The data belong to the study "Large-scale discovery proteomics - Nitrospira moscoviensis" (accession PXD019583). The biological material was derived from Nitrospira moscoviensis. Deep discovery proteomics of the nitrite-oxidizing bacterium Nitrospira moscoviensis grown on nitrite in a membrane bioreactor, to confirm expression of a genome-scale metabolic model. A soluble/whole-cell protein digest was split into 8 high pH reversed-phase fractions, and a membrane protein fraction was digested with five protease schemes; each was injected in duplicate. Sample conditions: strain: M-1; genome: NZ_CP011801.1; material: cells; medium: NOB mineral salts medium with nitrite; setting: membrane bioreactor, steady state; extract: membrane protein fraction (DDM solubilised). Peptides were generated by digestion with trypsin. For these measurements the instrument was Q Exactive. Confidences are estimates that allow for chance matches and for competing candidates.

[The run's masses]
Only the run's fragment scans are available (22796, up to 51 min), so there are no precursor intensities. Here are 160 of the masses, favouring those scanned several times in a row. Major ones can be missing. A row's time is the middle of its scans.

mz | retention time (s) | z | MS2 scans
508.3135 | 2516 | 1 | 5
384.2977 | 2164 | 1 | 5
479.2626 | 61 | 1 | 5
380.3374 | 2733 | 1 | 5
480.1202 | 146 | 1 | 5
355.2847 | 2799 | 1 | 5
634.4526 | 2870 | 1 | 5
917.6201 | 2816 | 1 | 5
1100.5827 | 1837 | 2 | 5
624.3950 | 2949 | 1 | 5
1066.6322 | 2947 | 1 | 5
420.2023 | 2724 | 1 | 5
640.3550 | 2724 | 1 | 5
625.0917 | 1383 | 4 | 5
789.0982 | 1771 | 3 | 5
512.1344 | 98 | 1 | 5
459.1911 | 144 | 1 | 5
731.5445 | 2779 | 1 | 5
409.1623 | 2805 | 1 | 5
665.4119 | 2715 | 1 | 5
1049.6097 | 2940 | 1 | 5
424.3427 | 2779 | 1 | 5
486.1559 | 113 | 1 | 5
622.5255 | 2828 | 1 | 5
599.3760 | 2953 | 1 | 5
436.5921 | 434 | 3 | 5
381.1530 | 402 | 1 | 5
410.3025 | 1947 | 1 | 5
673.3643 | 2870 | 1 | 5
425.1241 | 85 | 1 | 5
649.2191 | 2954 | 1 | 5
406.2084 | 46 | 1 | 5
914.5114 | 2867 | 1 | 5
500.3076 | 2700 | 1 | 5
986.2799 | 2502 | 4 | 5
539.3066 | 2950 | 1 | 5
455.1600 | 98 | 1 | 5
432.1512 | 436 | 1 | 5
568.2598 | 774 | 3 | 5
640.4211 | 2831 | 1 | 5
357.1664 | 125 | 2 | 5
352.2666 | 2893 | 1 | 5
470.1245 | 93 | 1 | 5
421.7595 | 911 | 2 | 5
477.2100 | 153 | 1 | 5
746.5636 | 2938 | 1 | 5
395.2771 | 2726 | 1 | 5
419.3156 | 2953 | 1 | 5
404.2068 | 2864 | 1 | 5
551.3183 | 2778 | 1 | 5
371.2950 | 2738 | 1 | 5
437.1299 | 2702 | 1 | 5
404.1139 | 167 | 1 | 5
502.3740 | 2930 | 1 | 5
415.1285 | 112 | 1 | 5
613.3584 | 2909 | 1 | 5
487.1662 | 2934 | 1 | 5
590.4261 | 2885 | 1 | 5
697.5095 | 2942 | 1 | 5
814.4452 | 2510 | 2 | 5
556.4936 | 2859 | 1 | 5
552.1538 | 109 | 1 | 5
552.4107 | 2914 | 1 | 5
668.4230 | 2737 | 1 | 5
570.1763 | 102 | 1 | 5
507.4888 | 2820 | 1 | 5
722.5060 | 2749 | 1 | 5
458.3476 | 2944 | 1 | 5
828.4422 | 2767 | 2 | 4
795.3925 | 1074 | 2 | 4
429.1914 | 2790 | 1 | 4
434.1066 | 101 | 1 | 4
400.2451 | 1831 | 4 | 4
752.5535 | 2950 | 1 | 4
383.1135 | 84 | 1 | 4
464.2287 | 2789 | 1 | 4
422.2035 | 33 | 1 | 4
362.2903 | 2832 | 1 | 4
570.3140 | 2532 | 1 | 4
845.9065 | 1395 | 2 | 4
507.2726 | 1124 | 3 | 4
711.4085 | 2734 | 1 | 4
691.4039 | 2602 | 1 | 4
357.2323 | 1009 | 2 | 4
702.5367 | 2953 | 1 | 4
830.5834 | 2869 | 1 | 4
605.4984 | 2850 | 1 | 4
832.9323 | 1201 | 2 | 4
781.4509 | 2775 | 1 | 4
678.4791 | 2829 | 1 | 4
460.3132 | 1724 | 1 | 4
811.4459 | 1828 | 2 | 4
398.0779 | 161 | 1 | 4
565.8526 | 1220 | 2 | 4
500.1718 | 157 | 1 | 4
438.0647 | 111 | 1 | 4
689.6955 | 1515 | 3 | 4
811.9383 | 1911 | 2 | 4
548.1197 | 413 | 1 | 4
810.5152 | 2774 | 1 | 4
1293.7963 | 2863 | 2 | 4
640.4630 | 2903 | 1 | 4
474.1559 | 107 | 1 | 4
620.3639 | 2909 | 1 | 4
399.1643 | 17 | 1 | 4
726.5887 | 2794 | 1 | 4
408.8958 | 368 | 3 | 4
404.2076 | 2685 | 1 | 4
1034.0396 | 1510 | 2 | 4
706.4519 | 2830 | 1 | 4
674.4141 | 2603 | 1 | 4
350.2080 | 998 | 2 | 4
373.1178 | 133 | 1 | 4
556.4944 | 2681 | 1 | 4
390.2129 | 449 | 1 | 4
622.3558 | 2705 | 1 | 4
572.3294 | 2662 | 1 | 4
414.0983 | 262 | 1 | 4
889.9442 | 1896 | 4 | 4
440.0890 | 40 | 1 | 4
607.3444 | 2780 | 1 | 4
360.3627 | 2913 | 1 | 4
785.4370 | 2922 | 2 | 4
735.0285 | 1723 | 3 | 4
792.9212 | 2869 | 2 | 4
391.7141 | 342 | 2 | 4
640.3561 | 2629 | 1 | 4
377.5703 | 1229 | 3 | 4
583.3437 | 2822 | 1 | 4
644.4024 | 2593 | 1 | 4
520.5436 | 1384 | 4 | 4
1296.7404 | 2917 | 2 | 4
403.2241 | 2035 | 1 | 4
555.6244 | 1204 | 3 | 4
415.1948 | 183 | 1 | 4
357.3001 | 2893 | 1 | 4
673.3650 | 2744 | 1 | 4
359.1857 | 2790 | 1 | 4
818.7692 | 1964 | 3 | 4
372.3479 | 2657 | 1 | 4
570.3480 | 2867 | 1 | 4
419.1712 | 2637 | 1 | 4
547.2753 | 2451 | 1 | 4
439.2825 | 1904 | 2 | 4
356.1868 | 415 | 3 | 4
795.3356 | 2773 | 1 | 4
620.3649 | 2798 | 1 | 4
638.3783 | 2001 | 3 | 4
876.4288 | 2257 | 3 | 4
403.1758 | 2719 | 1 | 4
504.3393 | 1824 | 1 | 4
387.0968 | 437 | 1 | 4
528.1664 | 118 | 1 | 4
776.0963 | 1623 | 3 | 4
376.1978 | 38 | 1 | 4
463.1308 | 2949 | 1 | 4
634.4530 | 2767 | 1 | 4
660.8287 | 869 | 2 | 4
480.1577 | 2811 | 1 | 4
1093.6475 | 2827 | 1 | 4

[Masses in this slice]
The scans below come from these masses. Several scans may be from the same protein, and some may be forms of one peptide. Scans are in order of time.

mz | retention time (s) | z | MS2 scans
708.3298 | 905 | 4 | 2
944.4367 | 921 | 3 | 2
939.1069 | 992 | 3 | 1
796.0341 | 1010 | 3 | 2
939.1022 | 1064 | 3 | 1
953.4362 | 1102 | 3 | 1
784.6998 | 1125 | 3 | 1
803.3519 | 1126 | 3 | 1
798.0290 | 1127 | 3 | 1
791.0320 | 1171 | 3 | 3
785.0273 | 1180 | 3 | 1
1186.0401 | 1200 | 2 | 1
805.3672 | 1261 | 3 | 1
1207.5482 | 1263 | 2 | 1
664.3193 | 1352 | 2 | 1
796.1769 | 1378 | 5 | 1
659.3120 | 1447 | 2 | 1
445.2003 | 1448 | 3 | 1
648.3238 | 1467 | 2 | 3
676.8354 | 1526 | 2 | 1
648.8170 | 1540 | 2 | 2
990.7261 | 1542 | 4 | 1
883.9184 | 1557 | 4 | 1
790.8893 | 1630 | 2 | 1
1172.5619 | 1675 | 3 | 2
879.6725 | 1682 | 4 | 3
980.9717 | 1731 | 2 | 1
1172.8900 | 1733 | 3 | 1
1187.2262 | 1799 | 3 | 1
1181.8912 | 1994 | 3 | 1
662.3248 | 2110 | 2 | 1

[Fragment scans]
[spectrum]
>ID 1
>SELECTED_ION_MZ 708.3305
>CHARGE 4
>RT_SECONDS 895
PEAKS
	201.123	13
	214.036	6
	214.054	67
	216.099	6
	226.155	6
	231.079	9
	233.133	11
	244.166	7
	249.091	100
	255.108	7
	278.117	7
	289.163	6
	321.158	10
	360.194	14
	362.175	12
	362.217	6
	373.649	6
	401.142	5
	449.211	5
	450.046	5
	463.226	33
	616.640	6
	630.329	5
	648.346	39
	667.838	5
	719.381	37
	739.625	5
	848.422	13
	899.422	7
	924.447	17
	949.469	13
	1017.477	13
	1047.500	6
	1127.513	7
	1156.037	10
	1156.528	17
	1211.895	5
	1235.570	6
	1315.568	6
Candidates:
1. TM(ox)ISAGGYADTRPVESNDTEAGKSSNR, 0.99
Ions assigned: {"y2": 289.163, "y4": 463.226, "y6": 648.346, "y7": 719.381, "y7²⁺": 360.194, "y8": 848.422, "y9": 949.469, "y17²⁺": 924.447, "y17³⁺": 616.640, "y19²⁺": 1017.477, "y21²⁺": 1127.513, "y22²⁺": 1156.037, "b2": 249.091, "b3": 362.175, "b4": 449.211, "y6-H2O": 630.329, "b2-H2O": 231.079, "internal-IS": 201.123, "internal-SAG": 216.099}

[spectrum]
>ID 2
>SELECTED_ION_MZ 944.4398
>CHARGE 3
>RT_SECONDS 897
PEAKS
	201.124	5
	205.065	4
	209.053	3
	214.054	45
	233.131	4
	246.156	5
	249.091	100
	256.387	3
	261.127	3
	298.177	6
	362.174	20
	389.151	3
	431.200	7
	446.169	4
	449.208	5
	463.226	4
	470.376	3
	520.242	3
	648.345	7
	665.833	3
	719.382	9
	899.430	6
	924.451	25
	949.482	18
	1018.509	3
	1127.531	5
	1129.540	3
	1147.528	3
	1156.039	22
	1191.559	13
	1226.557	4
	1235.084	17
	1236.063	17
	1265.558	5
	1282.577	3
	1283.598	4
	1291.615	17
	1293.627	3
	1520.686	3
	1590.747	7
Candidates:
1. TM(ox)ISAGGYADTRPVESNDTEAGKSSNR isolated at M+1, 0.90
Ions assigned: {"y4": 463.226, "y6": 648.345, "y7": 719.382, "y9": 949.482, "y12": 1265.558, "y15": 1590.747, "y17²⁺": 924.451, "y21²⁺": 1127.531, "y22²⁺": 1156.039, "y23²⁺": 1191.559, "y24²⁺": 1235.084, "y25²⁺": 1291.615, "b2": 249.091, "b3": 362.174, "b4": 449.208, "b5": 520.242, "y22-NH3²⁺": 1147.528, "y24-NH3²⁺": 1226.557, "b3-CH4SO": 298.177, "b4-H2O": 431.200, "internal-IS": 201.124, "internal-M(ox)I-CO": 233.131, "internal-M(ox)I": 261.127}

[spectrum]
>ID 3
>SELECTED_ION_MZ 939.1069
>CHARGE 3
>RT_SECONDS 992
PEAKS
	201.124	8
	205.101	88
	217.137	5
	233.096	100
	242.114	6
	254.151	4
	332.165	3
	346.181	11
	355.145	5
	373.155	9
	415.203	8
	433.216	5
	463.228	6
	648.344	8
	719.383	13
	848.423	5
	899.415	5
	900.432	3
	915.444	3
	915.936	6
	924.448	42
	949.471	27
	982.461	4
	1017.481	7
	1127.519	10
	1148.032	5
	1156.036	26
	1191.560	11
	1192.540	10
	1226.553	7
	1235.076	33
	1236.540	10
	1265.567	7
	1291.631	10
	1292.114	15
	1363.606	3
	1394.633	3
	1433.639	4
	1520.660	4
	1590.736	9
Candidates:
1. TMISAGGYADTRPVESNDTEAGKSSNR isolated at M+1, 0.99
Ions assigned: {"y4": 463.228, "y6": 648.344, "y7": 719.383, "y8": 848.423, "y9": 949.471, "y12": 1265.567, "y13": 1394.633, "y15": 1590.736, "y17²⁺": 924.448, "y19²⁺": 1017.481, "y21²⁺": 1127.519, "y22²⁺": 1156.036, "y23²⁺": 1191.560, "y24²⁺": 1235.076, "y25²⁺": 1291.631, "b2": 233.096, "b3": 346.181, "b4": 433.216, "y17-H2O²⁺": 915.444, "y17-NH3²⁺": 915.936, "y24-NH3²⁺": 1226.553, "b4-H2O": 415.203, "a2": 205.101, "internal-IS": 201.124, "internal-MIS": 332.165}

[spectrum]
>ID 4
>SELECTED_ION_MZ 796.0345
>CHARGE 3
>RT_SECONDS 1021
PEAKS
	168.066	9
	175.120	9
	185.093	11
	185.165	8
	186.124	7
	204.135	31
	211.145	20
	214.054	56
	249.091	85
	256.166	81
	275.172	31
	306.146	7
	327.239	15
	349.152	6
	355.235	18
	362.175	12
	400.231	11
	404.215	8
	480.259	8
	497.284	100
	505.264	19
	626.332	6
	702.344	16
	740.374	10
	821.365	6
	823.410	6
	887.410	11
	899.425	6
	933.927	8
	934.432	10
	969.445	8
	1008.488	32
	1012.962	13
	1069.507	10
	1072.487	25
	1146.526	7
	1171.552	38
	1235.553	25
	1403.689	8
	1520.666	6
Compared with scan 1, the neutral mass is about 444.21 Da lighter. Recurring here: that scan's b2 and b3. Moved by the same mass, divided by the ion's charge: that scan's y6 to 204.135 (y2 here), y7 to 275.172 (y3 here), y8 to 404.215 (y4 here), y9 to 505.264 (y5 here), y17²⁺ to 702.344 (y13²⁺ here).
Candidates:
1. TM(ox)ISAGGYADTRPVESNDTEAGK, 0.99
Ions assigned: {"y2": 204.135, "y3": 275.172, "y4": 404.215, "y5": 505.264, "y8": 821.365, "y11": 1146.526, "y13": 1403.689, "y13²⁺": 702.344, "y18²⁺": 933.927, "y19²⁺": 969.445, "y20²⁺": 1012.962, "y21²⁺": 1069.507, "b2": 249.091, "b3": 362.175, "y2-H2O": 186.124, "b2-CH4SO": 185.093, "internal-AGGY": 349.152, "y18²⁺ isotope": 934.432}
Further peaks fit a co-eluting peptide: AALVYGQM(ox)NEPPGAR (2+, m/z 795.39): y1 175.120, b3 256.166, b4 355.235, y4 400.231, y5 497.284, y6 626.332, y7 740.374, y8 887.410, y10 1072.487, y11 1235.553

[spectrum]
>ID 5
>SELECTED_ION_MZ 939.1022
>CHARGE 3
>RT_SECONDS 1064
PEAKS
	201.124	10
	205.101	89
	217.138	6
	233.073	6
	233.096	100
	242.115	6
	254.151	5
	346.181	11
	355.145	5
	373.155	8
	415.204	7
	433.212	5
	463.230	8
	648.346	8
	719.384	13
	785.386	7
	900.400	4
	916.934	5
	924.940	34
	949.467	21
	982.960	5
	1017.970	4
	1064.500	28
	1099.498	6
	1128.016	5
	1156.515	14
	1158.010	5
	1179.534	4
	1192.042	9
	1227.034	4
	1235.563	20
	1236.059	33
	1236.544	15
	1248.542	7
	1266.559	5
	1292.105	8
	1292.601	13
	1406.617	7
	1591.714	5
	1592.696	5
Against scan 1, this peptide measures about 15.01 Da lighter. The peaks in common include scan 1's y4, y6, y7 and y9.
Candidates:
1. TMISAGGYADTRPVESN(deam)DTEAGKSSNR, 0.99
Ions assigned: {"y4": 463.230, "y6": 648.346, "y7": 719.384, "y9": 949.467, "y10": 1064.500, "y11": 1179.534, "y12": 1266.559, "y15": 1591.714, "y17²⁺": 924.940, "y19²⁺": 1017.970, "y20²⁺": 1099.498, "y21²⁺": 1128.016, "y22²⁺": 1156.515, "y23²⁺": 1192.042, "y24²⁺": 1235.563, "y25²⁺": 1292.105, "b2": 233.096, "b3": 346.181, "b4": 433.212, "y12-H2O": 1248.542, "y24-NH3²⁺": 1227.034, "b4-H2O": 415.204, "a2": 205.101, "internal-IS": 201.124, "y24²⁺ isotope": 1236.059, "y25²⁺ isotope": 1292.601}

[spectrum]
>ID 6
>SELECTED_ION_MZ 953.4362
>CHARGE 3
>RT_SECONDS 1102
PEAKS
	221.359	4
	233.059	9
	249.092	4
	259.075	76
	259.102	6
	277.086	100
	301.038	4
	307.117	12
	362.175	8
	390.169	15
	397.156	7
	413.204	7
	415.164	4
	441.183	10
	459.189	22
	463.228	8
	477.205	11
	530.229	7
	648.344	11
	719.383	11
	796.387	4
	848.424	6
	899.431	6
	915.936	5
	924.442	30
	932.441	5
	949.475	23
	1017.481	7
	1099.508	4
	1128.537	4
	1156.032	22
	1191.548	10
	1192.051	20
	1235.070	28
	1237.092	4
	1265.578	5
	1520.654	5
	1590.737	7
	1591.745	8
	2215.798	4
Compared with scan 1, the neutral mass is about 27.99 Da heavier. Recurring here: scan 1's y4, y6, y7, y8, y9, y17²⁺, y19²⁺ and y22²⁺. Shifted by that mass: that scan's b2 to 277.086, b3 to 390.169, b4 to 477.205.
Candidates:
1. (fo)-TM(ox)ISAGGYADTRPVESNDTEAGKSSNR, 0.90
Ions assigned: {"y4": 463.228, "y6": 648.344, "y7": 719.383, "y8": 848.424, "y9": 949.475, "y12": 1265.578, "y15": 1590.737, "y17²⁺": 924.442, "y19²⁺": 1017.481, "y22²⁺": 1156.032, "y23²⁺": 1191.548, "y24²⁺": 1235.070, "b2": 277.086, "b3": 390.169, "b4": 477.205, "y9-NH3": 932.441, "y17-NH3²⁺": 915.936, "b2-H2O": 259.075, "b4-CH4SO": 413.204, "b4-H2O": 459.189, "b5-H2O": 530.229, "a2": 249.092, "a3": 362.175, "y23²⁺ isotope": 1192.051, "y15 isotope": 1591.745}

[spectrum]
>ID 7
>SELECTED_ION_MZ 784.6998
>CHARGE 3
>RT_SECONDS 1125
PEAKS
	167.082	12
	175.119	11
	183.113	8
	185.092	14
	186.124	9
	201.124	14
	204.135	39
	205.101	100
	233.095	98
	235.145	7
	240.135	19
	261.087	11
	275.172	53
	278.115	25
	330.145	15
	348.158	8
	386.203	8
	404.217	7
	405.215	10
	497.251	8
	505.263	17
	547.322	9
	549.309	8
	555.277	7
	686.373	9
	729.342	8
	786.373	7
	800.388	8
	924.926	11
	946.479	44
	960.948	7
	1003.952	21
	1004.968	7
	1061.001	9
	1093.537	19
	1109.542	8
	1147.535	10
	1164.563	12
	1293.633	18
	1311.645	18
Candidates:
1. TMISAGGYADTRPVESND(-h2o)TEAGK, 0.15
2. TMISAGGYAD(-h2o)TRPVESNDTEAGK, 0.10
3. TMISAGGYADT(-h2o)RPVESNDTEAGK, 0.05
Ions assigned, assuming the first: {"y2": 204.135, "y3": 275.172, "y4": 404.217, "y5": 505.263, "y15²⁺": 786.373, "y18²⁺": 924.926, "y20²⁺": 1003.952, "b2": 233.095, "y2-H2O": 186.124, "y4-H2O": 386.203, "a2": 205.101, "internal-IS-H2O": 183.113, "internal-IS": 201.124, "internal-GGY": 278.115}

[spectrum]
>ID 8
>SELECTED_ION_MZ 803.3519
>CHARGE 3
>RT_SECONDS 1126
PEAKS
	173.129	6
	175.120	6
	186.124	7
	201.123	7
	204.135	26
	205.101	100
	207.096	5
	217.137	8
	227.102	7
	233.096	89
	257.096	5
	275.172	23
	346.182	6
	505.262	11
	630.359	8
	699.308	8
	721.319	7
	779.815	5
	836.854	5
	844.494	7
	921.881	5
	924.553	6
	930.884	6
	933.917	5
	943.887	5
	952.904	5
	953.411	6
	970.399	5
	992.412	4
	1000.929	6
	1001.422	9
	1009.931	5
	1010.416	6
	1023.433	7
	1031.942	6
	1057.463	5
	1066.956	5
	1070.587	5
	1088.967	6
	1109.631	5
Candidates:
1. TMISAGGYADTRPVESNDTEAGK and a calcium ion in place of two protons (+37.947 Da), position not fixed by the fragments, 0.40
Ions assigned: {"y2": 204.135, "y3": 275.172, "y5": 505.262, "y13²⁺": 721.319, "y18²⁺": 952.904, "y20²⁺": 1031.942, "b2": 233.096, "b3": 346.182, "y2-H2O": 186.124, "y20-NH3²⁺": 1023.433, "b18-NH3²⁺": 943.887, "a2": 205.101, "internal-IS-CO": 173.129, "internal-IS": 201.123, "y18²⁺ isotope": 953.411}

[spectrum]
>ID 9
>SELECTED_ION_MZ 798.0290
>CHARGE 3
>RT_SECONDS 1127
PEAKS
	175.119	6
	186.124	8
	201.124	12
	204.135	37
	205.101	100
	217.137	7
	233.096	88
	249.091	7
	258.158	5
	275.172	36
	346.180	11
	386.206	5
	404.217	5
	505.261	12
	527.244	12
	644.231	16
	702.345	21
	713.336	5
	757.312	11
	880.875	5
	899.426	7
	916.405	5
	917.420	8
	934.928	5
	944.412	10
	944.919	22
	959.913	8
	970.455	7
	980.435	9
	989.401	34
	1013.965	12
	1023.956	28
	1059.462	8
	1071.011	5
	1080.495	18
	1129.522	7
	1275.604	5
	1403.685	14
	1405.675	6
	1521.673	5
Candidates:
1. TMISAGGYADTRPVESNDTEAGK, carrying a sodium ion in place of a proton (+21.982 Da) at an undetermined site, 0.40
Ions assigned: {"y2": 204.135, "y3": 275.172, "y4": 404.217, "y5": 505.261, "y13": 1403.685, "y13²⁺": 702.345, "y17²⁺": 916.405, "y18²⁺": 944.919, "y19²⁺": 980.435, "y20²⁺": 1023.956, "y21²⁺": 1080.495, "b2": 233.096, "b3": 346.180, "b10": 989.401, "b18²⁺": 944.412, "b20²⁺": 1059.462, "y2-H2O": 186.124, "y4-H2O": 386.206, "b14-NH3²⁺": 713.336, "a2": 205.101, "internal-IS": 201.124, "internal-TR": 258.158, "internal-PVESN": 527.244}

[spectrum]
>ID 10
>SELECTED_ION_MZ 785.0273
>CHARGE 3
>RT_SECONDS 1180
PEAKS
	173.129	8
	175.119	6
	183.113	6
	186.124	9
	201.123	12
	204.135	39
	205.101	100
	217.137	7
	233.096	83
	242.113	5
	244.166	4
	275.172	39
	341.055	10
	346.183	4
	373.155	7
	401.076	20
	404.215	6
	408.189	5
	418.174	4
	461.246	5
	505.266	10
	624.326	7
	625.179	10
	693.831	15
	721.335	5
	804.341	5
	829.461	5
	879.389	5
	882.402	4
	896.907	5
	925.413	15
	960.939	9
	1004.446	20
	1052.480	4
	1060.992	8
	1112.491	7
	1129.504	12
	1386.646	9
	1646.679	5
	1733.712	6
Against scan 4, the neutral mass is about 33.02 Da lighter. Shared peaks include scan 4's y2, y3, y4 and y5.
Candidates:
1. TMISAGGYADTRPVESN(-nh3)DTEAGK, 0.70
Ions assigned: {"y2": 204.135, "y3": 275.172, "y4": 404.215, "y5": 505.266, "y8": 804.341, "y11": 1129.504, "y13": 1386.646, "y13²⁺": 693.831, "y17²⁺": 896.907, "y18²⁺": 925.413, "y19²⁺": 960.939, "y20²⁺": 1004.446, "y21²⁺": 1060.992, "b2": 233.096, "b3": 346.183, "y2-H2O": 186.124, "y11-NH3": 1112.491, "y21-NH3²⁺": 1052.480, "a2": 205.101, "internal-IS-CO": 173.129, "internal-IS-H2O": 183.113, "internal-IS": 201.123}

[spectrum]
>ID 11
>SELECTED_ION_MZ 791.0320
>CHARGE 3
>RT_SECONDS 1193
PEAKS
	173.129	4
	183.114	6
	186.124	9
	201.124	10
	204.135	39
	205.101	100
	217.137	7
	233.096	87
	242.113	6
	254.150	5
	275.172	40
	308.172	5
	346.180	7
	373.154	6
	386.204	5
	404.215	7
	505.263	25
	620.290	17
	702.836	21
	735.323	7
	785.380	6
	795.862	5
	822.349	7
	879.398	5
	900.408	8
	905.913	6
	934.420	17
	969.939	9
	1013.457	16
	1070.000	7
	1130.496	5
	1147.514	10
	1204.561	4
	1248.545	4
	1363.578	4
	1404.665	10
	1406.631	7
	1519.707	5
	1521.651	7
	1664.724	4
Relative to scan 5, the neutral mass is about 444.21 Da lighter. Recurring here: scan 5's b2 and b3. Moved by the same mass: scan 5's y6 to 204.135 (y2 here), y7 to 275.172 (y3 here), y9 to 505.263 (y5 here), y10 to 620.290 (y6 here), y11 to 735.323 (y7 here).
Candidates:
1. TMISAGGYADTRPVESN(deam)DTEAGK, 0.99
Ions assigned: {"y2": 204.135, "y3": 275.172, "y4": 404.215, "y5": 505.263, "y6": 620.290, "y7": 735.323, "y8": 822.349, "y11": 1147.514, "y13": 1404.665, "y13²⁺": 702.836, "y15²⁺": 795.862, "y17²⁺": 905.913, "y18²⁺": 934.420, "y19²⁺": 969.939, "y20²⁺": 1013.457, "y21²⁺": 1070.000, "b2": 233.096, "b3": 346.180, "y2-H2O": 186.124, "y4-H2O": 386.204, "y11-NH3": 1130.496, "a2": 205.101, "internal-IS-CO": 173.129, "internal-IS-H2O": 183.114, "internal-IS": 201.124}

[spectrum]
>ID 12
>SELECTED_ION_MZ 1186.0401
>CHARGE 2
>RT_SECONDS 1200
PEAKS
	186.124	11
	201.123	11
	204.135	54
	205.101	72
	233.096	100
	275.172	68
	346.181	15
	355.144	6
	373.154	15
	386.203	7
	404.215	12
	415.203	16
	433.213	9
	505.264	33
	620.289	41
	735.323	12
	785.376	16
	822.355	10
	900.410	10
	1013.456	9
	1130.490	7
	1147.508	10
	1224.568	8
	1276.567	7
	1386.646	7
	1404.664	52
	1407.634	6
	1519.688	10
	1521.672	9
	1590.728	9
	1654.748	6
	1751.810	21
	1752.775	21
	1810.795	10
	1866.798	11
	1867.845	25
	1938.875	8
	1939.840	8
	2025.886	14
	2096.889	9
The same neutral mass as scan 11, at another charge and at about the same time. Shared peaks include that scan's y4, y5, y6, y7, y8, y11, y13 and y20²⁺.
Candidates:
1. TMISAGGYADTRPVESN(deam)DTEAGK, 0.99
Ions assigned: {"y2": 204.135, "y3": 275.172, "y4": 404.215, "y5": 505.264, "y6": 620.289, "y7": 735.323, "y8": 822.355, "y11": 1147.508, "y13": 1404.664, "y14": 1519.688, "y15": 1590.728, "y17": 1810.795, "y18": 1867.845, "y19": 1938.875, "y20": 2025.886, "y20²⁺": 1013.456, "b2": 233.096, "b3": 346.181, "b4": 433.213, "b12": 1224.568, "b17": 1751.810, "b18": 1866.798, "b20": 2096.889, "y2-H2O": 186.124, "y4-H2O": 386.203, "y11-NH3": 1130.490, "y13-H2O": 1386.646, "b4-H2O": 415.203, "a2": 205.101, "internal-IS": 201.123}

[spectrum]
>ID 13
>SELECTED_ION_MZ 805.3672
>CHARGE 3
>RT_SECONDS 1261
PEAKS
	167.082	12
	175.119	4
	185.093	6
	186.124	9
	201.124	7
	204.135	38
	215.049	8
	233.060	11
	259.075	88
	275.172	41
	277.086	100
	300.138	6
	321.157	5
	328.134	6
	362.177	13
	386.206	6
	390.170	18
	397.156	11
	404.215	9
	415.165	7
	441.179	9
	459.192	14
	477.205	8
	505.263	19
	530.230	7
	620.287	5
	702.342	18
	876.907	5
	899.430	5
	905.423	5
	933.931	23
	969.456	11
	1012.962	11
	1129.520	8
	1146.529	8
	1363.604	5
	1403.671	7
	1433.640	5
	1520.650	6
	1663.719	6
Against scan 4, this peptide measures about 28.00 Da heavier. The peaks in common include scan 4's y4, y5, y11, y13, y13²⁺, y18²⁺, y19²⁺ and y20²⁺. Moved by the same mass: that scan's b2 to 277.086, b3 to 390.170.
Candidates:
1. (fo)-TM(ox)ISAGGYADTRPVESNDTEAGK, 0.90
Ions assigned: {"y2": 204.135, "y3": 275.172, "y4": 404.215, "y5": 505.263, "y6": 620.287, "y11": 1146.529, "y13": 1403.671, "y13²⁺": 702.342, "y16²⁺": 876.907, "y17²⁺": 905.423, "y18²⁺": 933.931, "y19²⁺": 969.456, "y20²⁺": 1012.962, "b2": 277.086, "b3": 390.170, "b4": 477.205, "y2-H2O": 186.124, "y4-H2O": 386.206, "b2-H2O": 259.075, "b4-H2O": 459.192, "b5-H2O": 530.230, "b16-NH3": 1663.719, "a3": 362.177, "internal-IS": 201.124}

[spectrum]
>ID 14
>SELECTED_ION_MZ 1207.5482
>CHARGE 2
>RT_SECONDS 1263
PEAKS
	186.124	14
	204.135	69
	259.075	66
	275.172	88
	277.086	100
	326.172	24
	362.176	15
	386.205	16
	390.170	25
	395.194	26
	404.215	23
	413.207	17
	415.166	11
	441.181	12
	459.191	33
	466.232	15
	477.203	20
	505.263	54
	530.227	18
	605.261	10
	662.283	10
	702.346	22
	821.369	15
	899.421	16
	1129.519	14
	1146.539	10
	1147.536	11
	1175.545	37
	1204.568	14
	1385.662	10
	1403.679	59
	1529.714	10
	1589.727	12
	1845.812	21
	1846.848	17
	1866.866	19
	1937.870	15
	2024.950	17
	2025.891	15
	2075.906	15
Same neutral mass as scan 13, at another charge and at about the same time. The peaks in common include that scan's b4, y2, y3, y4, y5, y11, y13 and y13²⁺.
Candidates:
1. (fo)-TM(ox)ISAGGYADTRPVESNDTEAGK, 0.90
Ions assigned: {"y2": 204.135, "y3": 275.172, "y4": 404.215, "y5": 505.263, "y8": 821.369, "y11": 1146.539, "y13": 1403.679, "y13²⁺": 702.346, "y18": 1866.866, "b2": 277.086, "b3": 390.170, "b4": 477.203, "b6": 605.261, "b7": 662.283, "y2-H2O": 186.124, "y4-H2O": 386.205, "y13-H2O": 1385.662, "b2-H2O": 259.075, "b3-CH4SO": 326.172, "b4-CH4SO": 413.207, "b4-H2O": 459.191, "b5-H2O": 530.227, "b12-CH4SO": 1204.568, "a3": 362.176, "precursor-CH4SO²⁺": 1175.545, "y11 isotope": 1147.536}

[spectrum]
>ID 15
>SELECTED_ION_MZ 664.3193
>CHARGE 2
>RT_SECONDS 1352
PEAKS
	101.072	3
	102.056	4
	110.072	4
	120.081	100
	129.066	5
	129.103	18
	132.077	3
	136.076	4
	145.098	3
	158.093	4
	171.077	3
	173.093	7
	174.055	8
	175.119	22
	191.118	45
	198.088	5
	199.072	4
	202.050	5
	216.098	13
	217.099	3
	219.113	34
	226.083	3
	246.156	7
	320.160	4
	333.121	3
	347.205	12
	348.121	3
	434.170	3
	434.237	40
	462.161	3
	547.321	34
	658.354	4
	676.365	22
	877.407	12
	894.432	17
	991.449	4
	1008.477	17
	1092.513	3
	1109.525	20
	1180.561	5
Candidates:
1. FATNW(diox)ELSTAR, 0.90
Ions assigned: {"y1": 175.119, "y2": 246.156, "y3": 347.205, "y4": 434.237, "y5": 547.321, "y6": 676.365, "y7": 894.432, "y8": 1008.477, "y9": 1109.525, "y10": 1180.561, "b2": 219.113, "b3": 320.160, "y1-NH3": 158.093, "y6-H2O": 658.354, "y7-NH3": 877.407, "y8-NH3": 991.449, "a2": 191.118, "internal-AT-CO": 145.098, "internal-AT": 173.093, "internal-TN-H2O": 198.088, "internal-TN": 216.098, "internal-NW(diox)": 333.121, "internal-W(diox)E": 348.121, "internal-TNW(diox)": 434.170, "internal-NW(diox)E": 462.161, "imm E": 102.056, "imm F": 120.081}

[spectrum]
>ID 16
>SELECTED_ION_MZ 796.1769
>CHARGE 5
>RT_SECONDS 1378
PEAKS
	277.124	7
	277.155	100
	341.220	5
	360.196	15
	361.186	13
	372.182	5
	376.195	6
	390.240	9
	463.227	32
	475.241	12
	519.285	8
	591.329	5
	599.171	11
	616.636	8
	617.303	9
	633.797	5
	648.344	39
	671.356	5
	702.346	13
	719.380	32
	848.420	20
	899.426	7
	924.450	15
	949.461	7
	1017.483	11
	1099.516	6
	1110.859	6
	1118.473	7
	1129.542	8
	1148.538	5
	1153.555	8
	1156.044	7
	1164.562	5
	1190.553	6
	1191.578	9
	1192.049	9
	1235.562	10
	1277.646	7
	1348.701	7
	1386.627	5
Candidates: no peptide assigned

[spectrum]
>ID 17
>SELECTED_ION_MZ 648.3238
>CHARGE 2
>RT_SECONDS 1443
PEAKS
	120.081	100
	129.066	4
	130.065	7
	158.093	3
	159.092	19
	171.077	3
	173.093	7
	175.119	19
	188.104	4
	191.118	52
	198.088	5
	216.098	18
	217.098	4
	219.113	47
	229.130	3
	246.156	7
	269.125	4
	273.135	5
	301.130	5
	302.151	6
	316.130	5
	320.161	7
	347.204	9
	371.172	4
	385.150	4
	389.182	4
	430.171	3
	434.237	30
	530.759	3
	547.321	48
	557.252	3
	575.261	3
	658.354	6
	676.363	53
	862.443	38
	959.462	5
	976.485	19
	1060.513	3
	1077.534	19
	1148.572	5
Relative to scan 15, the neutral mass is about 31.99 Da lighter. The peaks in common include scan 15's b2, b3, y1, y2, y3, y4, y5 and y6. Moved by the same mass: scan 15's y7 to 862.443, y8 to 976.485, y9 to 1077.534, y10 to 1148.572.
Candidates:
1. FATNWELSTAR, 0.99
Ions assigned: {"y1": 175.119, "y2": 246.156, "y3": 347.204, "y4": 434.237, "y5": 547.321, "y6": 676.363, "y7": 862.443, "y8": 976.485, "y9": 1077.534, "y10": 1148.572, "b2": 219.113, "b3": 320.161, "y1-NH3": 158.093, "y2-NH3": 229.130, "y6-H2O": 658.354, "y8-NH3": 959.462, "y9-NH3": 1060.513, "y9-NH3²⁺": 530.759, "b3-H2O": 302.151, "a2": 191.118, "internal-AT": 173.093, "internal-TN-CO": 188.104, "internal-TN-H2O": 198.088, "internal-TN": 216.098, "internal-NW-CO": 273.135, "internal-NW": 301.130, "internal-WE": 316.130, "internal-NWE": 430.171, "imm F": 120.081, "imm W": 159.092}

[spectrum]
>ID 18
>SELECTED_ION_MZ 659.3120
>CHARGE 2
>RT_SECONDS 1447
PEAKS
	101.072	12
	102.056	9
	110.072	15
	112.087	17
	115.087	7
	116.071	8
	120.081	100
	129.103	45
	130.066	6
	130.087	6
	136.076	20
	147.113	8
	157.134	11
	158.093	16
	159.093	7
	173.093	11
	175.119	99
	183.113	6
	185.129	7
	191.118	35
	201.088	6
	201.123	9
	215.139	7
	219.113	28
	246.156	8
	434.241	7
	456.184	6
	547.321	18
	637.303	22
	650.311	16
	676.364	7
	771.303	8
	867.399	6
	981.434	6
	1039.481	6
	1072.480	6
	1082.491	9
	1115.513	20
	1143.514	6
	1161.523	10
Candidates: unidentified

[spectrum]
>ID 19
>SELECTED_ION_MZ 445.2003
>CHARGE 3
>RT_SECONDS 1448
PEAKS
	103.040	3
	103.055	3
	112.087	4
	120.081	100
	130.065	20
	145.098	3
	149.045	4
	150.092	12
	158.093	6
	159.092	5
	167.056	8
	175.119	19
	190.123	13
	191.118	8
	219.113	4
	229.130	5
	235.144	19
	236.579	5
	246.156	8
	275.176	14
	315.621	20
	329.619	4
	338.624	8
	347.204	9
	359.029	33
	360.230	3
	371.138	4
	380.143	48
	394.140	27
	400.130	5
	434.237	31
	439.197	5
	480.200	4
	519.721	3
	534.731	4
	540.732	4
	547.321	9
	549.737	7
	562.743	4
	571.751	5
Against scan 17, the neutral mass is about 37.95 Da heavier. The peaks in common include that scan's b2, y1, y2, y3, y4 and y5.
Candidates:
1. FATNWELSTAR plus a calcium ion in place of two protons (+37.947 Da), site not determined, 0.90
Ions assigned: {"y1": 175.119, "y2": 246.156, "y3": 347.204, "y4": 434.237, "y5": 547.321, "b2": 219.113, "y1-NH3": 158.093, "y2-NH3": 229.130, "y9-NH3²⁺": 549.737, "a2": 191.118, "precursor-H2O³⁺": 439.197, "imm R-NH3": 112.087, "imm F": 120.081, "imm W": 159.092}

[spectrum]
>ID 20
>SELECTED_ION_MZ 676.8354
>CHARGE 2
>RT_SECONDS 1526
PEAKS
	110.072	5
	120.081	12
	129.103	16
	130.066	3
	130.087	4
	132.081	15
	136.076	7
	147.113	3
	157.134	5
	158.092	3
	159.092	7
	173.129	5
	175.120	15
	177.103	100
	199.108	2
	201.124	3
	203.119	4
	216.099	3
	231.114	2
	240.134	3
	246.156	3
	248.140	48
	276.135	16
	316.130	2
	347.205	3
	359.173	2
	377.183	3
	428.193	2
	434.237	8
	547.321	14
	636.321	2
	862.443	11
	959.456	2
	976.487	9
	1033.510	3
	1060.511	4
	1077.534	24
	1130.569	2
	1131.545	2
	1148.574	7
Relative to scan 17, the neutral mass is about 57.02 Da heavier. Recurring here: that scan's y2, y3, y4, y5, y7, y8, y9 and y10. Moved by the same mass: that scan's b2 to 276.135, b3 to 377.183.
Candidates:
1. (cam)-FATNWELSTAR, 0.80
Ions assigned: {"y1": 175.120, "y2": 246.156, "y3": 347.205, "y4": 434.237, "y5": 547.321, "y7": 862.443, "y8": 976.487, "y9": 1077.534, "y10": 1148.574, "b2": 276.135, "b3": 377.183, "y1-NH3": 158.092, "y8-NH3": 959.456, "y9-NH3": 1060.511, "y10-H2O": 1130.569, "y10-NH3": 1131.545, "b3-H2O": 359.173, "a1": 177.103, "a2": 248.140, "internal-LS-CO": 173.129, "internal-LS": 201.124, "internal-TN": 216.099, "internal-WE": 316.130, "imm F": 120.081, "imm W": 159.092}

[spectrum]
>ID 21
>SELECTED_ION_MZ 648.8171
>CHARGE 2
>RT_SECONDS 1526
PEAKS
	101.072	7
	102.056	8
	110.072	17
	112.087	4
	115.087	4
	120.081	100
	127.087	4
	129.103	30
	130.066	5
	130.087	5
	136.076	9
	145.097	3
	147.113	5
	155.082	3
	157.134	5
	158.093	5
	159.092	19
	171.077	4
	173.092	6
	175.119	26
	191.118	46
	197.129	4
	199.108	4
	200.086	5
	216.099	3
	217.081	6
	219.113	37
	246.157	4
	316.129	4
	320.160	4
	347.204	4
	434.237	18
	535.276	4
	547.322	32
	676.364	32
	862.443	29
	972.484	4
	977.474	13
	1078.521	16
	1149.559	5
Relative to scan 17, the neutral mass is about 0.99 Da heavier. Shared peaks include that scan's b3, y1, y2, y3, y4, y5, y6 and y7. Moved by the same mass: that scan's y8 to 977.474, y9 to 1078.521, y10 to 1149.559.
Candidates:
1. FATN(deam)WELSTAR, 0.99
Ions assigned: {"y1": 175.119, "y2": 246.157, "y3": 347.204, "y4": 434.237, "y5": 547.322, "y6": 676.364, "y7": 862.443, "y8": 977.474, "y9": 1078.521, "y10": 1149.559, "b2": 219.113, "b3": 320.160, "y1-NH3": 158.093, "a2": 191.118, "internal-AT-CO": 145.097, "internal-AT-H2O": 155.082, "internal-AT": 173.092, "internal-TN(deam)": 217.081, "internal-WE": 316.129, "imm E": 102.056, "imm R-NH3": 112.087, "imm F": 120.081, "imm W": 159.092}

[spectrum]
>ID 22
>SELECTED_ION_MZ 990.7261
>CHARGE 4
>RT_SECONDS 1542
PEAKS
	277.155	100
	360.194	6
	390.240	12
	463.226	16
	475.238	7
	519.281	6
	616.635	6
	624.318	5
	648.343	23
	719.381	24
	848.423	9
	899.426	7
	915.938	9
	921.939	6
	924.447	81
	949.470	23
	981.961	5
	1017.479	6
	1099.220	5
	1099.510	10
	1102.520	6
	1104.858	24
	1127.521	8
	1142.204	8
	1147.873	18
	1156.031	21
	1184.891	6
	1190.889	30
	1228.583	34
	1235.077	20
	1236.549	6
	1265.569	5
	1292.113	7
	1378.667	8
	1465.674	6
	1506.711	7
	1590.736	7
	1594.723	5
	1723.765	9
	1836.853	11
Against scan 1, this peptide measures about 1129.58 Da heavier. Recurring here: scan 1's y7²⁺, y8, y9, y17²⁺, y17³⁺, y19²⁺, y21²⁺ and y22²⁺. Moved by the same mass: scan 1's b2 to 1378.667 (b12 here).
Candidates:
1. YLIEEGGIDRTMISAGGYADTRPVESNDTEAGKSSNR, 0.99
Ions assigned: {"y4": 463.226, "y6": 648.343, "y7": 719.381, "y7²⁺": 360.194, "y8": 848.423, "y9": 949.470, "y9²⁺": 475.238, "y12": 1265.569, "y15": 1590.736, "y17²⁺": 924.447, "y17³⁺": 616.635, "y18²⁺": 981.961, "y19²⁺": 1017.479, "y21²⁺": 1127.521, "y22²⁺": 1156.031, "y24²⁺": 1235.077, "y33³⁺": 1147.873, "y34³⁺": 1190.889, "y35³⁺": 1228.583, "b2": 277.155, "b3": 390.240, "b4": 519.281, "b11²⁺": 624.318, "b12": 1378.667, "b31³⁺": 1104.858, "y17-NH3²⁺": 915.938}

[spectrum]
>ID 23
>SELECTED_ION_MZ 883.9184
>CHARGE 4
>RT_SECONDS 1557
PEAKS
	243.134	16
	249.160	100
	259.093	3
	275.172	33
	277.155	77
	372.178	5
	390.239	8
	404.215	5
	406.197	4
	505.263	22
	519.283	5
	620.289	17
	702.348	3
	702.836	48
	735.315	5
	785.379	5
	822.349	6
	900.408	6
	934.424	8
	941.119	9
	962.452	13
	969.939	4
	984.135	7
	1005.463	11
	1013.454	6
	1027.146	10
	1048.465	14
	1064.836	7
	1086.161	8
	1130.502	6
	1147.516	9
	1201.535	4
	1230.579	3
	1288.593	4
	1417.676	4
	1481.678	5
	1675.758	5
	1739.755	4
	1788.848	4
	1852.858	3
Relative to scan 4, the neutral mass is about 1146.56 Da heavier. The peaks in common include that scan's y3, y4 and y5.
Candidates:
1. YLIEEGGIDRTM(ox)ISAGGYADTRPVESN(deam)DTEAGK, 0.90
Ions assigned: {"y3": 275.172, "y4": 404.215, "y5": 505.263, "y6": 620.289, "y7": 735.315, "y8": 822.349, "y11": 1147.516, "y13²⁺": 702.836, "y18²⁺": 934.424, "y19²⁺": 969.939, "y20²⁺": 1013.454, "y28³⁺": 962.452, "y29³⁺": 1005.463, "y31³⁺": 1086.161, "b2": 277.155, "b3": 390.239, "b4": 519.283, "a2": 249.160, "internal-IE": 243.134, "internal-EE": 259.093, "internal-IEE": 372.178}

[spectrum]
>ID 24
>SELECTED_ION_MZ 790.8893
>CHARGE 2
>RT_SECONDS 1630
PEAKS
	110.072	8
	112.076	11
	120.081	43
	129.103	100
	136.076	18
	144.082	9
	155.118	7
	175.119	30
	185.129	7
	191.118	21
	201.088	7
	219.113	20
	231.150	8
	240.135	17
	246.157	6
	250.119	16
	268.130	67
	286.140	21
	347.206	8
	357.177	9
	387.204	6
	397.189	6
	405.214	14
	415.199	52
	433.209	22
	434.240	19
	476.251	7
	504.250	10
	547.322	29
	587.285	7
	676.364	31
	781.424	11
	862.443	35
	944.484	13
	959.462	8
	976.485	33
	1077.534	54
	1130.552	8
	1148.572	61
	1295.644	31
Against scan 17, the neutral mass is about 285.13 Da heavier. Recurring here: that scan's y3, y4, y5, y6, y7, y8, y9 and y10. Moved by the same mass: scan 17's b2 to 504.250 (b4 here).
Candidates:
1. (fo)-EKFATNWELSTAR, 0.75
2. EK(fo)FATNWELSTAR, 0.15
Ions assigned, assuming the first: {"y1": 175.119, "y2": 246.157, "y3": 347.206, "y4": 434.240, "y5": 547.322, "y6": 676.364, "y7": 862.443, "y8": 976.485, "y9": 1077.534, "y10": 1148.572, "y11": 1295.644, "b2": 286.140, "b3": 433.209, "b4": 504.250, "y8-NH3": 959.462, "y10-H2O": 1130.552, "b2-H2O": 268.130, "b3-H2O": 415.199, "b5-H2O": 587.285, "a3": 405.214, "a4": 476.251, "internal-FA-CO": 191.118, "internal-FA": 219.113, "imm F": 120.081}

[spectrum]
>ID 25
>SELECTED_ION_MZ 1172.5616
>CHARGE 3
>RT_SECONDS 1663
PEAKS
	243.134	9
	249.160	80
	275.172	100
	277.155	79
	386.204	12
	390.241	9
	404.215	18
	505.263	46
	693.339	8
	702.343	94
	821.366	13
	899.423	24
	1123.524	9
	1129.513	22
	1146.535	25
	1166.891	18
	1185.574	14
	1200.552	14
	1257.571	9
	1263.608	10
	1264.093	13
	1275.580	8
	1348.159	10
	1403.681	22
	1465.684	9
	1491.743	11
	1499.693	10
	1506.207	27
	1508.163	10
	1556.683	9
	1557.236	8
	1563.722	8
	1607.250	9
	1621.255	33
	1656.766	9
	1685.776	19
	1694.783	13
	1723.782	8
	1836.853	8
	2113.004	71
Against scan 22, the neutral mass is about 444.21 Da lighter. The peaks in common include scan 22's b2 and b3. Shifted by that mass: that scan's y7 to 275.172 (y3 here), y8 to 404.215 (y4 here), y9 to 505.263 (y5 here), y12 to 821.366 (y8 here), y15 to 1146.535 (y11 here).
Candidates:
1. YLIEEGGIDRTMISAGGYADTRPVESNDTEAGK, 0.90
Ions assigned: {"y3": 275.172, "y4": 404.215, "y5": 505.263, "y8": 821.366, "y11": 1146.535, "y13": 1403.681, "y13²⁺": 702.343, "y24²⁺": 1263.608, "y30²⁺": 1563.722, "b2": 277.155, "b3": 390.241, "b13": 1491.743, "b20": 2113.004, "b22²⁺": 1185.574, "b25²⁺": 1348.159, "b28²⁺": 1506.207, "b30²⁺": 1621.255, "b31²⁺": 1656.766, "y4-H2O": 386.204, "y11-NH3": 1129.513, "y13-H2O²⁺": 693.339, "a2": 249.160, "precursor-NH3³⁺": 1166.891, "internal-IE": 243.134}

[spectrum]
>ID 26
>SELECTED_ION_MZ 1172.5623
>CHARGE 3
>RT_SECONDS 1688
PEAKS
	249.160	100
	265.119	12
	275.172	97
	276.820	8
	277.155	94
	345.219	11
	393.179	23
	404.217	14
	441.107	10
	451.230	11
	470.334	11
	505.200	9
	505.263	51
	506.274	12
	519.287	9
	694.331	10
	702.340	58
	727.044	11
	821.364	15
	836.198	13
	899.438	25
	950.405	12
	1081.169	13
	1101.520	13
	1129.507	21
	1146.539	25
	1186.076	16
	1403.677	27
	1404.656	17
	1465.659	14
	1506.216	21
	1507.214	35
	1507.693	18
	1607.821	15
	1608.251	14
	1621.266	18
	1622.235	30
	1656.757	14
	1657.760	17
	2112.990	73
The same precursor as scan 25 and at about the same time. Recurring here: that scan's b31²⁺, y3, y4, y5, y8, y11, y13 and y13²⁺.
Candidates:
1. YLIEEGGIDRTMISAGGYADTRPVESNDTEAGK, 0.90
Ions assigned: {"y3": 275.172, "y4": 404.217, "y5": 505.263, "y8": 821.364, "y9": 950.405, "y11": 1146.539, "y13": 1403.677, "y13²⁺": 702.340, "b2": 277.155, "b4": 519.287, "b20": 2112.990, "b28²⁺": 1506.216, "b30²⁺": 1621.266, "b31²⁺": 1656.757, "y11-NH3": 1129.507, "a2": 249.160}

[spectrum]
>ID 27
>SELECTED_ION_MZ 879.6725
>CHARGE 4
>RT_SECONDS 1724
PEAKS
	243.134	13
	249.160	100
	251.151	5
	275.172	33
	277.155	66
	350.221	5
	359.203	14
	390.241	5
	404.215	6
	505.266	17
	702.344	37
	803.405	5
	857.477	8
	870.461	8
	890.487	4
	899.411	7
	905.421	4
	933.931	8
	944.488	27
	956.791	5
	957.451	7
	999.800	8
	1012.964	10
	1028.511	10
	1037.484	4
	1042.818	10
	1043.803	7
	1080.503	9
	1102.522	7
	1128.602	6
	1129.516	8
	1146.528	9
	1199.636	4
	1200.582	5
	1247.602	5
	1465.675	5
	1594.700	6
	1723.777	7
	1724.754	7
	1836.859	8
The same neutral mass as scan 25, at another charge. The peaks in common include scan 25's b2, b3, y3, y4, y5, y11 and y13²⁺.
Candidates:
1. YLIEEGGIDRTMISAGGYADTRPVESNDTEAGK, 0.90
Ions assigned: {"y3": 275.172, "y4": 404.215, "y5": 505.266, "y11": 1146.528, "y13²⁺": 702.344, "y17²⁺": 905.421, "y18²⁺": 933.931, "y20²⁺": 1012.964, "y28³⁺": 956.791, "y29³⁺": 999.800, "y30³⁺": 1042.818, "y31³⁺": 1080.503, "b2": 277.155, "b3": 390.241, "y11-NH3": 1129.516, "a2": 249.160, "internal-IE": 243.134}

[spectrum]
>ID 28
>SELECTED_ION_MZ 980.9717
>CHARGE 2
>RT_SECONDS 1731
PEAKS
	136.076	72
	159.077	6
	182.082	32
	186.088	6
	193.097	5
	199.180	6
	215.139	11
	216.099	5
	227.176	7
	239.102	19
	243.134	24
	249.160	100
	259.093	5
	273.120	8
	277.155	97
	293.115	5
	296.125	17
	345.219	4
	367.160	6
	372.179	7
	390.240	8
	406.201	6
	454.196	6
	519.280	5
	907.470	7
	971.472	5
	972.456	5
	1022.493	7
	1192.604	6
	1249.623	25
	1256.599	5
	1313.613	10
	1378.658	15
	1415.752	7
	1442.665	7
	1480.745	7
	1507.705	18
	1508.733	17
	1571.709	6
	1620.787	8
Compared with scan 23, the neutral mass is about 1571.72 Da lighter. Recurring here: scan 23's b2, b3 and b4.
Candidates:
1. YLIEEGGIDRTM(ox)ISAGGY, 0.99
Ions assigned: {"y1": 182.082, "y2": 239.102, "y3": 296.125, "y4": 367.160, "y5": 454.196, "y9": 971.472, "y12": 1256.599, "y13": 1313.613, "y14": 1442.665, "y15": 1571.709, "b2": 277.155, "b3": 390.240, "b4": 519.280, "y9-CH4SO": 907.470, "y10-CH4SO": 1022.493, "y12-CH4SO": 1192.604, "y13-CH4SO": 1249.623, "y14-CH4SO": 1378.658, "y15-CH4SO": 1507.705, "y16-CH4SO": 1620.787, "a2": 249.160, "precursor-NH3²⁺": 972.456, "internal-SA": 159.077, "internal-AGG": 186.088, "internal-LI-CO": 199.180, "internal-IE-CO": 215.139, "internal-SAG": 216.099, "internal-LI": 227.176, "internal-IE": 243.134, "internal-EE": 259.093, "internal-SAGG": 273.120, "internal-IEE": 372.179, "imm Y": 136.076}

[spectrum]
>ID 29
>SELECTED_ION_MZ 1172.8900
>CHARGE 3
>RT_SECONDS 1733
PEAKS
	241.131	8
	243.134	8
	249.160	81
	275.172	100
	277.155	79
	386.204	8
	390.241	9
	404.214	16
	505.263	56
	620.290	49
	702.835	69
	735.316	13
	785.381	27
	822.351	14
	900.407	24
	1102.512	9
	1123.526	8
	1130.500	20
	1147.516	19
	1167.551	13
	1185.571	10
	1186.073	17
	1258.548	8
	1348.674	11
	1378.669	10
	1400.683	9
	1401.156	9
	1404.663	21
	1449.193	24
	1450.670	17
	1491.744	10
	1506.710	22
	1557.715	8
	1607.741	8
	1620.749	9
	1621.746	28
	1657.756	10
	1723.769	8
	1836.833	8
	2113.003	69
Against scan 26, the neutral mass is about 0.98 Da heavier. The peaks in common include that scan's b2, b20, y3, y4 and y5. Shifted by that mass, divided by the ion's charge: that scan's b28²⁺ to 1506.710, b30²⁺ to 1621.746, y8 to 822.351, y11 to 1147.516, y13 to 1404.663.
Candidates:
1. YLIEEGGIDRTMISAGGYADTRPVESN(deam)DTEAGK, 0.90
Ions assigned: {"y3": 275.172, "y4": 404.214, "y5": 505.263, "y6": 620.290, "y7": 735.316, "y8": 822.351, "y11": 1147.516, "y13": 1404.663, "y13²⁺": 702.835, "y31²⁺": 1620.749, "b2": 277.155, "b3": 390.241, "b12": 1378.669, "b13": 1491.744, "b20": 2113.003, "b22²⁺": 1185.571, "b27²⁺": 1449.193, "b28²⁺": 1506.710, "b30²⁺": 1621.746, "y4-H2O": 386.204, "a2": 249.160, "internal-IE": 243.134, "b22²⁺ isotope": 1186.073}

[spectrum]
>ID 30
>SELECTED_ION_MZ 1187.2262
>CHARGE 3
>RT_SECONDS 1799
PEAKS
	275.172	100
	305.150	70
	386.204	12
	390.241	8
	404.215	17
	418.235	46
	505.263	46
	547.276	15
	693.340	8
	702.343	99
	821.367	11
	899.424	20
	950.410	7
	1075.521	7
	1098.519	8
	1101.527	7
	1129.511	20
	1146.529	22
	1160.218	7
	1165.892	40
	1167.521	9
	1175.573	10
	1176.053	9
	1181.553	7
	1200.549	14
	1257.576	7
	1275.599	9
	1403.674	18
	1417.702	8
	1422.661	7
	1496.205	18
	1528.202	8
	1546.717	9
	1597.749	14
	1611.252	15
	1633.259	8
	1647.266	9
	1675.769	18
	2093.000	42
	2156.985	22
Candidates:
1. (fo)-YLIEEGGIDRTM(ox)ISAGGYADTRPVESNDTEAGK, 0.40
Ions assigned: {"y3": 275.172, "y4": 404.215, "y5": 505.263, "y8": 821.367, "y9": 950.410, "y11": 1146.529, "y13": 1403.674, "y13²⁺": 702.343, "b2": 305.150, "b3": 418.235, "b4": 547.276, "b12": 1422.661, "b20": 2156.985, "b21²⁺": 1129.511, "b28²⁺": 1528.202, "y4-H2O": 386.204, "y13-H2O²⁺": 693.340, "a3": 390.241, "precursor-CH4SO³⁺": 1165.892, "precursor-NH3³⁺": 1181.553}

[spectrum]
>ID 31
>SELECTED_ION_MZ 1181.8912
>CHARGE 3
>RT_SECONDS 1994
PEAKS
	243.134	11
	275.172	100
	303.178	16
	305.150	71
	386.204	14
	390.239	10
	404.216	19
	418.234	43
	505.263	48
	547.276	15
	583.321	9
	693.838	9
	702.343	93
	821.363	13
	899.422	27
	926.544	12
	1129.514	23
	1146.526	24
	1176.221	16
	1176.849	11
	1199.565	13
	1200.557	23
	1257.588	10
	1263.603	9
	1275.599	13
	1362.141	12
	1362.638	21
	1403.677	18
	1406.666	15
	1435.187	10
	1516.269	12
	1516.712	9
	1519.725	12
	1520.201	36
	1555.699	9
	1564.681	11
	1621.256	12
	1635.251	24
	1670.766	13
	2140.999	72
Candidates:
1. (fo)-YLIEEGGIDRTMISAGGYADTRPVESNDTEAGK, 0.35
Ions assigned: {"y3": 275.172, "y4": 404.216, "y5": 505.263, "y8": 821.363, "y11": 1146.526, "y13": 1403.677, "y13²⁺": 702.343, "y24²⁺": 1263.603, "b2": 305.150, "b3": 418.234, "b4": 547.276, "b12": 1406.666, "b20": 2140.999, "b22²⁺": 1199.565, "b25²⁺": 1362.141, "b28²⁺": 1520.201, "b30²⁺": 1635.251, "b31²⁺": 1670.766, "y4-H2O": 386.204, "y11-NH3": 1129.514, "a3": 390.239, "precursor-NH3³⁺": 1176.221, "internal-IE": 243.134, "b25²⁺ isotope": 1362.638}

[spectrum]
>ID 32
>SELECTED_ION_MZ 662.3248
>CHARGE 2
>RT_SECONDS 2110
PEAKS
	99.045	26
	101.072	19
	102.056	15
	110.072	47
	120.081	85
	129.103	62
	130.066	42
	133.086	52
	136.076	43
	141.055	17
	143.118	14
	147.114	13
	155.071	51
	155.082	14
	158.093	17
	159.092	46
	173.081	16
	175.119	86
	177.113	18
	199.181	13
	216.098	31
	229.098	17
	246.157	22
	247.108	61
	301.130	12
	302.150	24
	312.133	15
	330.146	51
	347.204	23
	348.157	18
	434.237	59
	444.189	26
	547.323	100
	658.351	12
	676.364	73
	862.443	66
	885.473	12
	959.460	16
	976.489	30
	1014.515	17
Against scan 17, the neutral mass is about 28.00 Da heavier. Shared peaks include that scan's y1, y2, y3, y4, y5, y6, y7 and y8. Moved by the same mass: that scan's b2 to 247.108, b3 to 348.157.
Candidates:
1. (fo)-FATNWELSTAR, 0.90
Ions assigned: {"y1": 175.119, "y2": 246.157, "y3": 347.204, "y4": 434.237, "y5": 547.323, "y6": 676.364, "y7": 862.443, "y8": 976.489, "b2": 247.108, "b3": 348.157, "y1-NH3": 158.093, "y6-H2O": 658.351, "y8-NH3": 959.460, "b2-H2O": 229.098, "b3-H2O": 330.146, "b4-H2O": 444.189, "internal-TN": 216.098, "internal-NW": 301.130, "imm E": 102.056, "imm F": 120.081, "imm W": 159.092}

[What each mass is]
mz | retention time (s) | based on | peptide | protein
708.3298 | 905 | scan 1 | TM(ox)ISAGGYADTRPVESNDTEAGKSSNR | OmpA-like domain-containing protein (A0A0K2GD97)
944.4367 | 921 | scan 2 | TM(ox)ISAGGYADTRPVESNDTEAGKSSNR isolated at M+1 | OmpA-like domain-containing protein (A0A0K2GD97)
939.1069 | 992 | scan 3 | TMISAGGYADTRPVESNDTEAGKSSNR isolated at M+1 | OmpA-like domain-containing protein (A0A0K2GD97)
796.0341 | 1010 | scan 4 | TM(ox)ISAGGYADTRPVESNDTEAGK | OmpA-like domain-containing protein (A0A0K2GD97)
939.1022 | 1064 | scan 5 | TMISAGGYADTRPVESN(deam)DTEAGKSSNR | OmpA-like domain-containing protein (A0A0K2GD97)
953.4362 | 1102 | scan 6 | (fo)-TM(ox)ISAGGYADTRPVESNDTEAGKSSNR | OmpA-like domain-containing protein (A0A0K2GD97)
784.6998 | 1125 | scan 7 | TMISAGGYADTRPVESND(-h2o)TEAGK (only a guess) | OmpA-like domain-containing protein (A0A0K2GD97), if the peptide is right
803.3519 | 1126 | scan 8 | TMISAGGYADTRPVESNDTEAGK + a calcium ion in place of two protons (+37.947 Da) (site open) (only a guess) | OmpA-like domain-containing protein (A0A0K2GD97), if the peptide is right
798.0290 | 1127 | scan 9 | TMISAGGYADTRPVESNDTEAGK, carrying a sodium ion in place of a proton (+21.982 Da) at an undetermined site (only a guess) | OmpA-like domain-containing protein (A0A0K2GD97), if the peptide is right
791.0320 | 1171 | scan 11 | TMISAGGYADTRPVESN(deam)DTEAGK | OmpA-like domain-containing protein (A0A0K2GD97)
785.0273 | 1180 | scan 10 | TMISAGGYADTRPVESN(-nh3)DTEAGK (uncertain) | OmpA-like domain-containing protein (A0A0K2GD97), if the peptide is right
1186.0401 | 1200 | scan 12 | TMISAGGYADTRPVESN(deam)DTEAGK | OmpA-like domain-containing protein (A0A0K2GD97)
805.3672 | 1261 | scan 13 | (fo)-TM(ox)ISAGGYADTRPVESNDTEAGK | OmpA-like domain-containing protein (A0A0K2GD97)
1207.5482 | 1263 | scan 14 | (fo)-TM(ox)ISAGGYADTRPVESNDTEAGK | OmpA-like domain-containing protein (A0A0K2GD97)
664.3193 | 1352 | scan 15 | FATNW(diox)ELSTAR | OmpA-like domain-containing protein (A0A0K2GD97)
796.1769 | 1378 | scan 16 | unknown | -
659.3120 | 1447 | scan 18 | unknown | -
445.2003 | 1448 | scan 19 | FATNWELSTAR and a calcium ion in place of two protons (+37.947 Da), position not fixed by the fragments | OmpA-like domain-containing protein (A0A0K2GD97)
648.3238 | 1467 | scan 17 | FATNWELSTAR | OmpA-like domain-containing protein (A0A0K2GD97)
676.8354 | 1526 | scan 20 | (cam)-FATNWELSTAR (uncertain) | OmpA-like domain-containing protein (A0A0K2GD97), if the peptide is right
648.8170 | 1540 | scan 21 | FATN(deam)WELSTAR | OmpA-like domain-containing protein (A0A0K2GD97)
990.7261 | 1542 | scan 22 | YLIEEGGIDRTMISAGGYADTRPVESNDTEAGKSSNR | OmpA-like domain-containing protein (A0A0K2GD97)
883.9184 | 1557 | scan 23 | YLIEEGGIDRTM(ox)ISAGGYADTRPVESN(deam)DTEAGK | OmpA-like domain-containing protein (A0A0K2GD97)
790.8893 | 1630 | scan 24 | (fo)-EKFATNWELSTAR (site uncertain) | OmpA-like domain-containing protein (A0A0K2GD97)
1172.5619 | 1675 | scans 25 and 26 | YLIEEGGIDRTMISAGGYADTRPVESNDTEAGK | OmpA-like domain-containing protein (A0A0K2GD97)
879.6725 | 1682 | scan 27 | YLIEEGGIDRTMISAGGYADTRPVESNDTEAGK | OmpA-like domain-containing protein (A0A0K2GD97)
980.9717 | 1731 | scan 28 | YLIEEGGIDRTM(ox)ISAGGY | OmpA-like domain-containing protein (A0A0K2GD97)
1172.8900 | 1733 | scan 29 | YLIEEGGIDRTMISAGGYADTRPVESN(deam)DTEAGK | OmpA-like domain-containing protein (A0A0K2GD97)
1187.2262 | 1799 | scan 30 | (fo)-YLIEEGGIDRTM(ox)ISAGGYADTRPVESNDTEAGK (only a guess) | OmpA-like domain-containing protein (A0A0K2GD97), if the peptide is right
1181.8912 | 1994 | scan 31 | (fo)-YLIEEGGIDRTMISAGGYADTRPVESNDTEAGK (only a guess) | OmpA-like domain-containing protein (A0A0K2GD97), if the peptide is right
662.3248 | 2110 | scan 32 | (fo)-FATNWELSTAR | OmpA-like domain-containing protein (A0A0K2GD97)

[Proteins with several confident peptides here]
- Scans 1, 2, 3, 4, 5, 6, 11, 12, 13, 14, 15, 17, 19, 21, 22, 23, 24, 25, 26, 27, 28, 29 and 32: 7 peptides of OmpA-like domain-containing protein (NITMOv2_2507, A0A0K2GD97). These scans cover residues 439-451 and 458-494 of its 513 residues. Scans 7, 8, 9, 10, 20, 30 and 31 may belong here too.